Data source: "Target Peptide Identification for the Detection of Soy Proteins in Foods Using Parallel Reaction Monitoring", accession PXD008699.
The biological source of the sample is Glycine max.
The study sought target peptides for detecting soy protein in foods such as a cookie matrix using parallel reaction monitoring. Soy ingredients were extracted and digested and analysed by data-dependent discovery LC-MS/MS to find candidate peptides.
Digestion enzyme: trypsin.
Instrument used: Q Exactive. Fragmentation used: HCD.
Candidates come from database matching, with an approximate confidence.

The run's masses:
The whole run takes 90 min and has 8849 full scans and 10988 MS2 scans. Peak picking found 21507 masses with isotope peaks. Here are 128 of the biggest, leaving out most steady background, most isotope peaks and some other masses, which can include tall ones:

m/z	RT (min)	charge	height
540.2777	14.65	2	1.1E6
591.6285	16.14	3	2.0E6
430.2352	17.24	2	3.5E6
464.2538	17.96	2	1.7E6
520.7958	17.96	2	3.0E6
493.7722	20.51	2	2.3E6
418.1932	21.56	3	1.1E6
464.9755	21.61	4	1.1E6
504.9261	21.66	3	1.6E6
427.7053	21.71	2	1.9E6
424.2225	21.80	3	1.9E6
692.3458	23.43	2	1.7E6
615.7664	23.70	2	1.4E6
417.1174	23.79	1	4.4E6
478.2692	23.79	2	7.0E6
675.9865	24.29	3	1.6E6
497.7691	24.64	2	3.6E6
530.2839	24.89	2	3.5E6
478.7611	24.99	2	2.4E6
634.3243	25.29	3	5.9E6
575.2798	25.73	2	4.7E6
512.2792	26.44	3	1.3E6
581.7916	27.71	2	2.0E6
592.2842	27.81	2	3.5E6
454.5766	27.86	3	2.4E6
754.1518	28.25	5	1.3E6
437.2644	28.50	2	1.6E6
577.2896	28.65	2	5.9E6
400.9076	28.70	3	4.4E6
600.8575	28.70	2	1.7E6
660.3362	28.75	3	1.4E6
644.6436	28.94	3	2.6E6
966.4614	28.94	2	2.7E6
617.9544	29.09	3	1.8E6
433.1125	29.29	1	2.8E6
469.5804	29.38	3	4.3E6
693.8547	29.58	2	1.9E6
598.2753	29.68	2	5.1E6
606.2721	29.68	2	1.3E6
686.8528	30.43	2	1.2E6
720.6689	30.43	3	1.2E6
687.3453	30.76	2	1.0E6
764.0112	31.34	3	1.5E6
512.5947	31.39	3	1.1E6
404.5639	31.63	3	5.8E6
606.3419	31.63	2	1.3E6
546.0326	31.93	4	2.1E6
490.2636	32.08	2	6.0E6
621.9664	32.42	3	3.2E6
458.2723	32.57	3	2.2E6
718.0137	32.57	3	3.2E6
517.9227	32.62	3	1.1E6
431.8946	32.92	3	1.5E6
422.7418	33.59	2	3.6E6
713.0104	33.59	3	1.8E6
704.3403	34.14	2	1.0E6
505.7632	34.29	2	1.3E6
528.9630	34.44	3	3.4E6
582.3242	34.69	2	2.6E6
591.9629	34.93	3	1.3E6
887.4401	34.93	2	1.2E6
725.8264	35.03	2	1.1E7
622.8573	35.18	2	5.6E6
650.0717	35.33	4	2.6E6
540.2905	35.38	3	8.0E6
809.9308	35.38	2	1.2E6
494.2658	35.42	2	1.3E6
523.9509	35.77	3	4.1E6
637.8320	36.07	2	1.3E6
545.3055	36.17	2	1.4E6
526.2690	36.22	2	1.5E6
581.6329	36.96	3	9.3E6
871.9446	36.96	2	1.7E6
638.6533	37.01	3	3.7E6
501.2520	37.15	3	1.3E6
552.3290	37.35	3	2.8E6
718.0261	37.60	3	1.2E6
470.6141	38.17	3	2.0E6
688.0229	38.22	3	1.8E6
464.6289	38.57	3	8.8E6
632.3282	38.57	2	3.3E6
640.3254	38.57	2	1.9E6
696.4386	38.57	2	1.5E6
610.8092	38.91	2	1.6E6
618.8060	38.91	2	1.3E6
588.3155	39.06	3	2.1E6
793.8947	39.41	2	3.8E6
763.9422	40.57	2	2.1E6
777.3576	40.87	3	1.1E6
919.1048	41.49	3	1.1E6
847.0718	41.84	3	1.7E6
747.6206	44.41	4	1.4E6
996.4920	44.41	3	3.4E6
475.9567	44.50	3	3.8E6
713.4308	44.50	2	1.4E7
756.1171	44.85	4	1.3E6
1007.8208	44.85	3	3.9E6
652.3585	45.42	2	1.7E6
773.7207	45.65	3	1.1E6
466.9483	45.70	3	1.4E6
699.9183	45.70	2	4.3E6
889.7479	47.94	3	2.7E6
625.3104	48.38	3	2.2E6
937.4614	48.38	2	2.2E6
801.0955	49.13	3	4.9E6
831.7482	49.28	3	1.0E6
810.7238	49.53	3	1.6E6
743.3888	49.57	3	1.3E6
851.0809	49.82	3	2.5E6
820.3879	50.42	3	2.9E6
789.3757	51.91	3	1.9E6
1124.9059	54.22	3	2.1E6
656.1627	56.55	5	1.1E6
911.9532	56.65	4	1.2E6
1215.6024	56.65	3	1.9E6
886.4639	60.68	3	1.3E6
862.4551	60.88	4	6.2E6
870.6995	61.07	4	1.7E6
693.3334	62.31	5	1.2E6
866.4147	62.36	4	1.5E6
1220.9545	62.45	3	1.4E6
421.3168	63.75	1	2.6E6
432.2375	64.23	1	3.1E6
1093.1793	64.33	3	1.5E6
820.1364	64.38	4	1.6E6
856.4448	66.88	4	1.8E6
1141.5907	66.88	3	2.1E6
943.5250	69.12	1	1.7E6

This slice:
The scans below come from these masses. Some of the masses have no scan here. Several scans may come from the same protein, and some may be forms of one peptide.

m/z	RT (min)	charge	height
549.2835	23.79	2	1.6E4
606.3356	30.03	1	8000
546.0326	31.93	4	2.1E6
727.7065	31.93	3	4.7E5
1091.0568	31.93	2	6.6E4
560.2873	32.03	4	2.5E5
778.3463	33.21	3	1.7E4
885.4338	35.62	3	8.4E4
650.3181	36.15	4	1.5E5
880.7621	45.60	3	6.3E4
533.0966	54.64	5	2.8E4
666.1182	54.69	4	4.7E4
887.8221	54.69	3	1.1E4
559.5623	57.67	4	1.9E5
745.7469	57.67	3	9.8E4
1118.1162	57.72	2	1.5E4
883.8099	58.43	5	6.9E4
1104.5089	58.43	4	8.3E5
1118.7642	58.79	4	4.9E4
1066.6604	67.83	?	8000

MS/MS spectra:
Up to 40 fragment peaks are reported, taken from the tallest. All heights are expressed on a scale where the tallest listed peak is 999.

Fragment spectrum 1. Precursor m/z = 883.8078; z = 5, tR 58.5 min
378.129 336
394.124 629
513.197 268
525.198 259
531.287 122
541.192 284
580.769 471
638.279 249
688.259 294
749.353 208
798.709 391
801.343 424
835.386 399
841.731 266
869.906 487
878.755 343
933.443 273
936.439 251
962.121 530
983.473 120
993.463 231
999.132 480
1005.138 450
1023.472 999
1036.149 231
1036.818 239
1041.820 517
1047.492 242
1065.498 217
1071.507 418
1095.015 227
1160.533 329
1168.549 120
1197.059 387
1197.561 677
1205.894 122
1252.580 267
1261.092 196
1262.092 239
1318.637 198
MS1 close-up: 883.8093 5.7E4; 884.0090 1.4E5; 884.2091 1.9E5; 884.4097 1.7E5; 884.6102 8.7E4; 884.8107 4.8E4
ID: YDDFFLSSTQAQQSYLQGFSHNILETSFHSEFEEINR
Confidence: probable
Other possibilities: none
What each peak is:
mz,ion
531.287,y_4
936.439,y_7 +EFE
1023.472,y_8 +S
1160.533,y_9 +H
580.769,y_9²⁺
1095.015,y_18²⁺
1168.549,y_19²⁺ +F
1197.059,y_20²⁺ +G
1261.092,y_21²⁺ +Q
878.755,y_22³⁺ +L
962.121,y_24³⁺ +SY
1047.492,y_26³⁺ +QQ
394.124,b_3 +YDD
541.192,b_4 +F
688.259,b_5 +F
801.343,b_6 +L
513.197,a_4
378.129,DDF internal
525.198,DDFF internal
1197.561,y_20²⁺ iso1

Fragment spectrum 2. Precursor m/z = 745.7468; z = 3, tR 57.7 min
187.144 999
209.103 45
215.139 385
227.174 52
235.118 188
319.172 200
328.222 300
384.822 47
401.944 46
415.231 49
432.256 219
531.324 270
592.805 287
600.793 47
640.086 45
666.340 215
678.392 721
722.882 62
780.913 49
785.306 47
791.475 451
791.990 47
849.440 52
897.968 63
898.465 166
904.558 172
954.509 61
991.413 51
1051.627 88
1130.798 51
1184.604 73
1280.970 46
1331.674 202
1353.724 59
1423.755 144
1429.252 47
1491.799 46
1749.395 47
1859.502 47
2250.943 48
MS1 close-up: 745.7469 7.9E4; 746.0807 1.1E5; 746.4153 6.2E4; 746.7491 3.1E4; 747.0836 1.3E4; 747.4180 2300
ID: TILLPHHADADFLLFVLSGR
Confidence: secure
Other possibilities: none
What each peak is:
mz,ion
319.172,y_3 +SGR
432.256,y_4 +L
531.324,y_5 +V
678.392,y_6 +F
791.475,y_7 +L
904.558,y_8 +L
1051.627,y_9 +F
1423.755,y_13
780.913,y_14²⁺ +H
849.440,y_15²⁺ +H
897.968,y_16²⁺ +P
954.509,y_17²⁺ +L
215.139,b_2 +TI
328.222,b_3 +L
1184.604,b_11
592.805,b_11²⁺
1331.674,b_12 +F
666.340,b_12²⁺
722.882,b_13²⁺ +L
415.231,y_4-NH3
187.144,a_2
209.103,HA internal
227.174,IL internal
235.118,PH internal

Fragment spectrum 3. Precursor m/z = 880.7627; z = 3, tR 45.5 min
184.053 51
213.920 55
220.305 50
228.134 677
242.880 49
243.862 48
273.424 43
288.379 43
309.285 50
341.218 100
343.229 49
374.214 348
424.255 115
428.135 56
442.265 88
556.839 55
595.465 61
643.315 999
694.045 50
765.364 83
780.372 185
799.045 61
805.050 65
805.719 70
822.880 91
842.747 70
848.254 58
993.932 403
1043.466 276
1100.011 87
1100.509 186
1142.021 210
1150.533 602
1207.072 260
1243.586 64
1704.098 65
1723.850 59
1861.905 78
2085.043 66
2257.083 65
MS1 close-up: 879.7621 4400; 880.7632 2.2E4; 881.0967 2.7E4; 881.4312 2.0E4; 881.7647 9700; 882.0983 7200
ID: (+43.01)-AILTLVNNDDRDSYNLHPGDAQR
Confidence: outside chance
Other possibilities: none
What each peak is:
mz,ion
374.214,y_3 +AQR
643.315,y_6 +PGD
780.372,y_7 +H
993.932,y_17²⁺
1043.466,y_18²⁺ +V
1100.011,y_19²⁺ +L
1150.533,y_20²⁺ +T
1207.072,y_21²⁺ +L
805.050,y_21³⁺
842.747,y_22³⁺ +I
228.134,b_2 +(+43.01)-AI
341.218,b_3 +L
442.265,b_4 +T
1142.021,y_20-NH3²⁺
424.255,b_4-H2O
1100.509,y_19²⁺ iso1

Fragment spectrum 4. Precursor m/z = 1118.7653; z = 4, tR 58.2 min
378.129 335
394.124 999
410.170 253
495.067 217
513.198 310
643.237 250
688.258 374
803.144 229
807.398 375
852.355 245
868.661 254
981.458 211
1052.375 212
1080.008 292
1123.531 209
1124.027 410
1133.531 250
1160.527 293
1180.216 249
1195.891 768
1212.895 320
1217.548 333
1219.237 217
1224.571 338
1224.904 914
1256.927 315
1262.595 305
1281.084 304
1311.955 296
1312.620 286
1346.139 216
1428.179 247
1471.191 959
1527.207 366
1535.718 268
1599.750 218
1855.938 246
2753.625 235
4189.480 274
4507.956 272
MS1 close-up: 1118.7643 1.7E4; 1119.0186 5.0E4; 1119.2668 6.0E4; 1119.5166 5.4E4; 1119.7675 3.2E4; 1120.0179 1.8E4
ID: YDDFFLSSTQAQQSYLQGFSHNILETSFH(+57.02)SEFEEINR
Confidence: outside chance
Other possibilities: YDDFFLSSTQAQQSYLQGFSH(+57.02)NILETSFHSEFEEINR (outside chance); YDDFFLSSTQAQQSYLQGFSHNILETSFHSE(+57.02)FEEINR (outside chance); YDDFFLSSTQAQQSYLQGFSHNILE(+57.02)TSFHSEFEEINR (outside chance)
Too few site-determining ions to place the modification firmly.
What each peak is, taking the likeliest candidate:
mz,ion
807.398,y_6
1217.548,y_9 +H(+57.02)SE
1080.008,y_17²⁺
1123.531,y_18²⁺ +S
1346.139,y_22²⁺
1471.191,y_24²⁺ +SY
1224.571,y_31³⁺
394.124,b_3 +YDD
688.258,b_5 +FF
1281.084,y_21-NH3²⁺
378.129,DDF internal
410.170,DFF internal
1124.027,y_18²⁺ iso1
1224.904,y_31³⁺ iso1

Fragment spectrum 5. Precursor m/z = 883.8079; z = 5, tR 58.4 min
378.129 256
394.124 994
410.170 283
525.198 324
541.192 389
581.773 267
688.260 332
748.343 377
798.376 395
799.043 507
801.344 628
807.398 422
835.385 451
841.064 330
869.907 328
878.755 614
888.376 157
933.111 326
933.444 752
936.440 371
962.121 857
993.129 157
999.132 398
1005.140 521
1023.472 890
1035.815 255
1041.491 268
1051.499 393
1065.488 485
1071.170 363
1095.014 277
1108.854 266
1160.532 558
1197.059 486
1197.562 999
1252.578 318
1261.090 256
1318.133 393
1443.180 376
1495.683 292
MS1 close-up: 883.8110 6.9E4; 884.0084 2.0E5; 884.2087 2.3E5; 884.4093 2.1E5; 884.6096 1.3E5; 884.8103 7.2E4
The same precursor as scan 1 and at about the same time. Recurring here: scan 1's y_7, y_8, y_9, y_18²⁺, y_20²⁺, y_21²⁺, y_22³⁺ and y_24³⁺.
ID: YDDFFLSSTQAQQSYLQGFSHNILETSFHSEFEEINR
Confidence: secure
Other possibilities: none
What each peak is:
mz,ion
807.398,y_6
936.440,y_7 +E
1023.472,y_8 +S
1160.532,y_9 +H
1495.683,y_12 +TSF
748.343,y_12²⁺
1051.499,y_17²⁺
1095.014,y_18²⁺ +S
1197.059,y_20²⁺ +GF
798.376,y_20³⁺
1261.090,y_21²⁺ +Q
841.064,y_21³⁺
878.755,y_22³⁺ +L
933.111,y_23³⁺ +Y
962.121,y_24³⁺ +S
1071.170,y_27³⁺ +AQQ
394.124,b_3 +YDD
541.192,b_4 +F
688.260,b_5 +F
801.344,b_6 +L
888.376,b_7 +S
1252.578,b_32³⁺
378.129,DDF internal
410.170,DFF internal
525.198,DDFF internal
933.444,y_23³⁺ iso1
1197.562,y_20²⁺ iso1

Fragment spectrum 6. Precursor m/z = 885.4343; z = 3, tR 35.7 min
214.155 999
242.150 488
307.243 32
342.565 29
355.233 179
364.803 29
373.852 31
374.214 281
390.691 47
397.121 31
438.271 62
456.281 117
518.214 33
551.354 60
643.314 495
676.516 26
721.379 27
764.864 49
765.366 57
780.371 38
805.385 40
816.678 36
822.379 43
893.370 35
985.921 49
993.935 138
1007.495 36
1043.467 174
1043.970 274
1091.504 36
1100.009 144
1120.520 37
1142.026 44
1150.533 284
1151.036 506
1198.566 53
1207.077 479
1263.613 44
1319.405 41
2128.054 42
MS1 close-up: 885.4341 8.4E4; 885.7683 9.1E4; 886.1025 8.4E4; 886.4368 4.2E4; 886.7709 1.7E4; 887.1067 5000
ID: (+57.02)-AILTLVNNDDRDSYNLHPGDAQR
Confidence: favoured
Other possibilities: none
What each peak is:
mz,ion
374.214,y_3 +AQR
643.314,y_6 +PGD
780.371,y_7 +H
390.691,y_7²⁺
1007.495,y_9 +NL
764.864,y_13²⁺
822.379,y_14²⁺ +D
993.935,y_17²⁺ +NND
1043.467,y_18²⁺ +V
1100.009,y_19²⁺ +L
1150.533,y_20²⁺ +T
1207.077,y_21²⁺ +L
1263.613,y_22²⁺ +I
242.150,b_2 +(+57.02)-AI
355.233,b_3 +L
456.281,b_4 +T
1091.504,y_19-NH3²⁺
1142.026,y_20-NH3²⁺
1198.566,y_21-NH3²⁺
438.271,b_4-H2O
551.354,b_5-H2O
214.155,a_2
765.366,y_13²⁺ iso1
1043.970,y_18²⁺ iso1
1151.036,y_20²⁺ iso1

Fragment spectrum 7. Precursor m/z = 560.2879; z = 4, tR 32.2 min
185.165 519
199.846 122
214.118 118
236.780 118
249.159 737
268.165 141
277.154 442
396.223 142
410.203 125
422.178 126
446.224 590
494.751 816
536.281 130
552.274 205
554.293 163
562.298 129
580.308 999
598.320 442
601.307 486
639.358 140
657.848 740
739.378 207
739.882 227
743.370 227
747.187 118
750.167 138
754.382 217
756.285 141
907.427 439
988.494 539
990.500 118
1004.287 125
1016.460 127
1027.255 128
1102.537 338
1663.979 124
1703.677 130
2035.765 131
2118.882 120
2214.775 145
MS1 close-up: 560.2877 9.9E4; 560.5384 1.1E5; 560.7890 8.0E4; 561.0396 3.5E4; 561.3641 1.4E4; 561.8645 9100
ID: (+57.02)-IPAGTTYYLVNPHDHQNLK
Confidence: favoured
Other possibilities: none
What each peak is:
mz,ion
639.358,y_5
754.382,y_6 +D
446.224,y_7²⁺ +H
988.494,y_8 +P
494.751,y_8²⁺
1102.537,y_9 +N
601.307,y_10²⁺ +V
657.848,y_11²⁺ +L
739.378,y_12²⁺ +Y
268.165,b_2 +(+57.02)-IP
396.223,b_4 +AG
598.320,b_6 +TT
580.308,b_6-H2O
743.370,b_7-H2O
214.118,VN internal
249.159,YL-CO internal
277.154,YL internal
739.882,y_12²⁺ iso1

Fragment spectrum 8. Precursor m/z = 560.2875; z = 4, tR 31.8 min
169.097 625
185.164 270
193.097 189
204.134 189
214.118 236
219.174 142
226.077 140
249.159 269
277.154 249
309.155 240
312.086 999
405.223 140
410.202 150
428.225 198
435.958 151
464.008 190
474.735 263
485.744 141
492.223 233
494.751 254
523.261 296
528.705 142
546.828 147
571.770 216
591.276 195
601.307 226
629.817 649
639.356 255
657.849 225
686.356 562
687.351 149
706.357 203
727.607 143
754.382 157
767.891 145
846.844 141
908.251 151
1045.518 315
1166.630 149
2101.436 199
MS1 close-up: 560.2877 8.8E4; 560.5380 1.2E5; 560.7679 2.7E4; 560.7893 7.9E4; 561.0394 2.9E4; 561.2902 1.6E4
ID: IPAGTTYYLVNPH(+57.02)DHQNLK
Confidence: uncertain
Other possibilities: none
What each peak is:
mz,ion
639.356,y_5
754.382,y_6 +D
474.735,y_7²⁺ +H(+57.02)
1045.518,y_8 +P
523.261,y_8²⁺
629.817,y_10²⁺ +VN
686.356,y_11²⁺ +L
767.891,y_12²⁺ +Y
571.770,y_9-NH3²⁺
591.276,PAGTTY internal

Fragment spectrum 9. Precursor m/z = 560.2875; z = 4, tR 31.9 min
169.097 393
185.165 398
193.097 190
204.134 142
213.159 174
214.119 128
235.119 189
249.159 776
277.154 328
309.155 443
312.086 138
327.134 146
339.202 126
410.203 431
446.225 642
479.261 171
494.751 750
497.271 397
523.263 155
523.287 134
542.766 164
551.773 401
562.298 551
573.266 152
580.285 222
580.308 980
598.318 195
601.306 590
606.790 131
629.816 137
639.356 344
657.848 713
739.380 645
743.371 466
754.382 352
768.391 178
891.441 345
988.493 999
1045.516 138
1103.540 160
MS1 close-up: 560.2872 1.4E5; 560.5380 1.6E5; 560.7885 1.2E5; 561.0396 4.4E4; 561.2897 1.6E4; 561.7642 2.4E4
ID: (+57.02)-IPAGTTYYLVNPHDHQNLK
Confidence: favoured
Other possibilities: none
What each peak is:
mz,ion
639.356,y_5
754.382,y_6 +D
891.441,y_7 +H
446.225,y_7²⁺
988.493,y_8 +P
494.751,y_8²⁺
551.773,y_9²⁺ +N
601.306,y_10²⁺ +V
657.848,y_11²⁺ +L
739.380,y_12²⁺ +Y
339.202,b_3 +(+57.02)-IPA
497.271,b_5 +GT
598.318,b_6 +T
542.766,y_9-H2O²⁺
479.261,b_5-H2O
580.308,b_6-H2O
743.371,b_7-H2O
169.097,PA internal
185.165,LV-CO internal
213.159,LV internal
214.119,VN internal
235.119,PH internal
249.159,YL-CO internal
277.154,YL internal
327.134,YY internal

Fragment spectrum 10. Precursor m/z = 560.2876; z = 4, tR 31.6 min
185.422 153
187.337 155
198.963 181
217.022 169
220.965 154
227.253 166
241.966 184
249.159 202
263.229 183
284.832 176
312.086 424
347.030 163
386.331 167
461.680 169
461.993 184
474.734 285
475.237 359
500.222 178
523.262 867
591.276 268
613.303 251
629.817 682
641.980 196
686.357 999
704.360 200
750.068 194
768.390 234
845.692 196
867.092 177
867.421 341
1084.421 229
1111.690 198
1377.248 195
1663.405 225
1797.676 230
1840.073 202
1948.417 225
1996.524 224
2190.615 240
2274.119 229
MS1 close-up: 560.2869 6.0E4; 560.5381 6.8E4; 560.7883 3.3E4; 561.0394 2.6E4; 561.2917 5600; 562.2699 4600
ID: IPAGTTYYLVNPHDH(+57.02)QNLK
Confidence: outside chance
Other possibilities: IPAGTTYYLVNPH(+57.02)DHQNLK (outside chance)
Too few site-determining ions to place the modification firmly.
What each peak is, taking the likeliest candidate:
mz,ion
474.734,y_7²⁺
523.262,y_8²⁺ +P
629.817,y_10²⁺ +VN
686.357,y_11²⁺ +L
704.360,b_7
867.421,b_8 +Y
591.276,PAGTTY internal

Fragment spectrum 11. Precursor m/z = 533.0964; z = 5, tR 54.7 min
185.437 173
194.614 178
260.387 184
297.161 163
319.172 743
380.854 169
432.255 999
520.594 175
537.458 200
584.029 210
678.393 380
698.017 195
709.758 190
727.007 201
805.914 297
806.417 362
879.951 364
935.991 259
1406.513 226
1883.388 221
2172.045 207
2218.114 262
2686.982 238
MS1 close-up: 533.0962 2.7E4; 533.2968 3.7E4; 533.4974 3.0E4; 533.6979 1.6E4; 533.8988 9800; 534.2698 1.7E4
Relative to scan 2, the neutral mass is about 426.23 Da heavier. Shared peaks include that scan's y_3, y_4 and y_6. Moved by the same mass, divided by the ion's charge: that scan's b_11²⁺ to 805.914 (b_15²⁺ here), b_13²⁺ to 935.991 (b_17²⁺ here).
ID: SKPNTILLPHHADADFLLFVLSGR
Confidence: uncertain
Other possibilities: none
What each peak is:
mz,ion
319.172,y_3 +SGR
432.255,y_4 +L
678.393,y_6 +FV
805.914,b_15²⁺
935.991,b_17²⁺ +FL
806.417,b_15²⁺ iso1

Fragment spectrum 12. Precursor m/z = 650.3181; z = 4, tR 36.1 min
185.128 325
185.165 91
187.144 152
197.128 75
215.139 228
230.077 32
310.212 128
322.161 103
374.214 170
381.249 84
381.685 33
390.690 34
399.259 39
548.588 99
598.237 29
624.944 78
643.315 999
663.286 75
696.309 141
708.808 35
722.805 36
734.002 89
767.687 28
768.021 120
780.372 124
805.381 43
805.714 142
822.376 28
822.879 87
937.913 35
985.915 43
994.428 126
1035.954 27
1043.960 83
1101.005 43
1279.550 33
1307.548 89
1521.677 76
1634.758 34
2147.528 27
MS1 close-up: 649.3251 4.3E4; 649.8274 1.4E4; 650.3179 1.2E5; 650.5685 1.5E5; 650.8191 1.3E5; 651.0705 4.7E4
ID: AILTLVN(+0.98)NDDRDSYNLHPGDAQR
Confidence: outside chance
Other possibilities: AILTLVNN(+0.98)DDRDSYNLHPGDAQR (outside chance); AILTLVNNDDRDSYN(+0.98)LHPGDAQR (outside chance)
Too few site-determining ions to place the modification firmly.
What each peak is, taking the likeliest candidate:
mz,ion
374.214,y_3 +AQR
643.315,y_6 +PGD
322.161,y_6²⁺
780.372,y_7 +H
390.690,y_7²⁺
822.376,y_14²⁺
548.588,y_14³⁺
624.944,y_16³⁺ +ND
994.428,y_17²⁺ +N(+0.98)
663.286,y_17³⁺
1043.960,y_18²⁺ +V
696.309,y_18³⁺
734.002,y_19³⁺ +L
767.687,y_20³⁺ +T
805.381,y_21³⁺ +L
185.128,b_2 +AI
399.259,b_4 +LT
381.685,y_7-H2O²⁺
985.915,y_17-NH3²⁺
381.249,b_4-H2O
187.144,LT-CO internal
197.128,LT-H2O internal
215.139,LT internal
230.077,N(+0.98)N internal

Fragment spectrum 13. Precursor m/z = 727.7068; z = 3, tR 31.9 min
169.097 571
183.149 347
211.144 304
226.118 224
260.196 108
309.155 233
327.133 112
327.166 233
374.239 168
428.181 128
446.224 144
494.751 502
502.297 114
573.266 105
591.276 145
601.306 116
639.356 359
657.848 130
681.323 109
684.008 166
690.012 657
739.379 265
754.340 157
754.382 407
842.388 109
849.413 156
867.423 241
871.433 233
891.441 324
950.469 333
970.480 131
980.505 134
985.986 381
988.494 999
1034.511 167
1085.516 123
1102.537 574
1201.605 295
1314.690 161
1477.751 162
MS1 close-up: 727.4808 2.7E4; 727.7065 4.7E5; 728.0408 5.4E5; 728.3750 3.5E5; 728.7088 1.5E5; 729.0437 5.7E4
ID: IPAGTTYYLVNPHDHQNLK
Confidence: secure
Other possibilities: none
What each peak is:
mz,ion
260.196,y_2 +LK
374.239,y_3 +N
502.297,y_4 +Q
639.356,y_5 +H
754.382,y_6 +D
891.441,y_7 +H
446.224,y_7²⁺
988.494,y_8 +P
494.751,y_8²⁺
1102.537,y_9 +N
1201.605,y_10 +V
601.306,y_10²⁺
1314.690,y_11 +L
657.848,y_11²⁺
1477.751,y_12 +Y
739.379,y_12²⁺
871.433,y_14²⁺ +TY
950.469,y_16²⁺ +GT
985.986,y_17²⁺ +A
1034.511,y_18²⁺ +P
690.012,y_18³⁺
211.144,b_2 +IP
867.423,b_8
980.505,b_9 +L
970.480,y_8-H2O
1085.516,y_9-NH3
849.413,b_8-H2O
183.149,a_2
169.097,PA internal
226.118,PAG internal
327.133,YY internal
327.166,PAGT internal
428.181,TYY internal
591.276,PAGTTY internal

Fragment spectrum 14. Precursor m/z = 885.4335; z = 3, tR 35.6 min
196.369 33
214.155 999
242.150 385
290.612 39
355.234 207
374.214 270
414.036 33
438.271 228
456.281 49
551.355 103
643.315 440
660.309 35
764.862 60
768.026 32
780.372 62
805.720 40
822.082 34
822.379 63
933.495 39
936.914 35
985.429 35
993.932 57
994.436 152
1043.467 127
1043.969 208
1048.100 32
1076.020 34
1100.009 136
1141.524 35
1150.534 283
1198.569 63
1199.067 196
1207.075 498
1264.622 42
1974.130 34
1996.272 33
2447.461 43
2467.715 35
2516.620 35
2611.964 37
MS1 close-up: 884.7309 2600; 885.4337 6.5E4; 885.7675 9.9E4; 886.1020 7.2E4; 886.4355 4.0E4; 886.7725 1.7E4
ID: (+57.02)-AILTLVNNDDRDSYNLHPGDAQR
Confidence: favoured
Other possibilities: none
What each peak is:
mz,ion
374.214,y_3 +AQR
643.315,y_6 +PGD
780.372,y_7 +H
764.862,y_13²⁺
822.379,y_14²⁺ +D
936.914,y_16²⁺ +ND
993.932,y_17²⁺ +N
1043.467,y_18²⁺ +V
1100.009,y_19²⁺ +L
1150.534,y_20²⁺ +T
1207.075,y_21²⁺ +L
242.150,b_2 +(+57.02)-AI
355.234,b_3 +L
456.281,b_4 +T
985.429,y_17-NH3²⁺
1141.524,y_20-H2O²⁺
1198.569,y_21-NH3²⁺
438.271,b_4-H2O
551.355,b_5-H2O
214.155,a_2
1043.969,y_18²⁺ iso1

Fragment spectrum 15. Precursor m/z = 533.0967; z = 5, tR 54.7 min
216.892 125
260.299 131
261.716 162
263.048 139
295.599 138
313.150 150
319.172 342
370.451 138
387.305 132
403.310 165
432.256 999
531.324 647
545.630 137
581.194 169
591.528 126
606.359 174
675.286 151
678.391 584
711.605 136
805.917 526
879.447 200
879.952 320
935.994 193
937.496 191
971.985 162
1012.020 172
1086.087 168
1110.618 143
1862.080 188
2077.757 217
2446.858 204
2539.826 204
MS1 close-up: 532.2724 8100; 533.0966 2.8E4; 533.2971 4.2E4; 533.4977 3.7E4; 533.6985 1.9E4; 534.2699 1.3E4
Relative to scan 2, the neutral mass is about 426.23 Da heavier. The peaks in common include scan 2's y_3, y_4, y_5 and y_6. Shifted by that mass, divided by the ion's charge: that scan's b_11²⁺ to 805.917 (b_15²⁺ here), b_12²⁺ to 879.447 (b_16²⁺ here), b_13²⁺ to 935.994 (b_17²⁺ here).
ID: SKPNTILLPHHADADFLLFVLSGR
Confidence: probable
Other possibilities: none
What each peak is:
mz,ion
319.172,y_3 +SGR
432.256,y_4 +L
531.324,y_5 +V
678.391,y_6 +F
805.917,b_15²⁺
879.447,b_16²⁺ +F
935.994,b_17²⁺ +L
313.150,PNT internal
879.952,b_16²⁺ iso1

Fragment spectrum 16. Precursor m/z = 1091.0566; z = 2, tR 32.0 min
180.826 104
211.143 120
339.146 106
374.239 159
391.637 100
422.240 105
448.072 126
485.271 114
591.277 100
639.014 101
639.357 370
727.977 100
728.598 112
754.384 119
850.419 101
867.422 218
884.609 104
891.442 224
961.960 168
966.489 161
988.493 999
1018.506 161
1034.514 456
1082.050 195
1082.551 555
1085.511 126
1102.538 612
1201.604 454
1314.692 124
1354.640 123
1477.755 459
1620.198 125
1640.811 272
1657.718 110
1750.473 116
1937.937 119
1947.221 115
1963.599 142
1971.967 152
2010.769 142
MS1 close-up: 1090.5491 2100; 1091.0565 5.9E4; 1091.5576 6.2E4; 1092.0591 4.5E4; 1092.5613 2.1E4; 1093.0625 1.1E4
The same neutral mass as scan 13, in a different charge state and at about the same time. Recurring here: scan 13's y_6, y_7, y_8, y_9, y_10, y_11, y_12 and y_18²⁺.
ID: IPAGTTYYLVNPHDHQNLK
Confidence: secure
Other possibilities: none
What each peak is:
mz,ion
374.239,y_3 +NLK
639.357,y_5 +HQ
754.384,y_6 +D
891.442,y_7 +H
988.493,y_8 +P
1102.538,y_9 +N
1201.604,y_10 +V
1314.692,y_11 +L
1477.755,y_12 +Y
1640.811,y_13 +Y
1034.514,y_18²⁺
211.143,b_2 +IP
867.422,b_8
485.271,y_4-NH3
1085.511,y_9-NH3
422.240,b_5-H2O
1082.050,precursor-H2O²⁺
1082.551,precursor-NH3²⁺
591.277,PAGTTY internal

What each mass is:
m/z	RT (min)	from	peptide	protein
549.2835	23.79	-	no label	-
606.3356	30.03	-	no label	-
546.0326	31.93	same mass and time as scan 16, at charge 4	IPAGTTYYLVNPHDHQNLK	CG-4
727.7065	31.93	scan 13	IPAGTTYYLVNPHDHQNLK	CG-4
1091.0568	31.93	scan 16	IPAGTTYYLVNPHDHQNLK	CG-4
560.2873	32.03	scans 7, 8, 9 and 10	(+57.02)-IPAGTTYYLVNPHDHQNLK (uncertain)	CG-4, if the peptide is right
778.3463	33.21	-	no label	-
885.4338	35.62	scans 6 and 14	(+57.02)-AILTLVNNDDRDSYNLHPGDAQR (uncertain)	CG-4, if the peptide is right
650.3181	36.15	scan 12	AILTLVN(+0.98)NDDRDSYNLHPGDAQR (site uncertain)	CG-4
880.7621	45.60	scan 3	(+43.01)-AILTLVNNDDRDSYNLHPGDAQR (only a guess)	CG-4, if the peptide is right
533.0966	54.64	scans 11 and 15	SKPNTILLPHHADADFLLFVLSGR	CG-4
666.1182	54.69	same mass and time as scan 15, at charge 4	SKPNTILLPHHADADFLLFVLSGR	CG-4
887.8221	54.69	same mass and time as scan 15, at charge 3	SKPNTILLPHHADADFLLFVLSGR	CG-4
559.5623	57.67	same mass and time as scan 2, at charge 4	TILLPHHADADFLLFVLSGR	CG-4
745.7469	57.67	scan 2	TILLPHHADADFLLFVLSGR	CG-4
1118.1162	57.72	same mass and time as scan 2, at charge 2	TILLPHHADADFLLFVLSGR	CG-4
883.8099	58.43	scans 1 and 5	YDDFFLSSTQAQQSYLQGFSHNILETSFHSEFEEINR	CG-4
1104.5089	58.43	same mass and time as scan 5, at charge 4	YDDFFLSSTQAQQSYLQGFSHNILETSFHSEFEEINR	CG-4
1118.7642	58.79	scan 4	YDDFFLSSTQAQQSYLQGFSHNILETSFH(+57.02)SEFEEINR (only a guess)	CG-4, if the peptide is right
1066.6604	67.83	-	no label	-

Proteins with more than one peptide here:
- Scans 1, 2, 5, 12, 13, 15 and 16: 5 peptides of Beta-conglycinin beta subunit 2 (CG-4, F7J077). These scans cover residues 79-144 and 158-194 of its 439 residues. Scans 3, 4, 6, 7, 8, 9, 10, 11 and 14 may belong here too.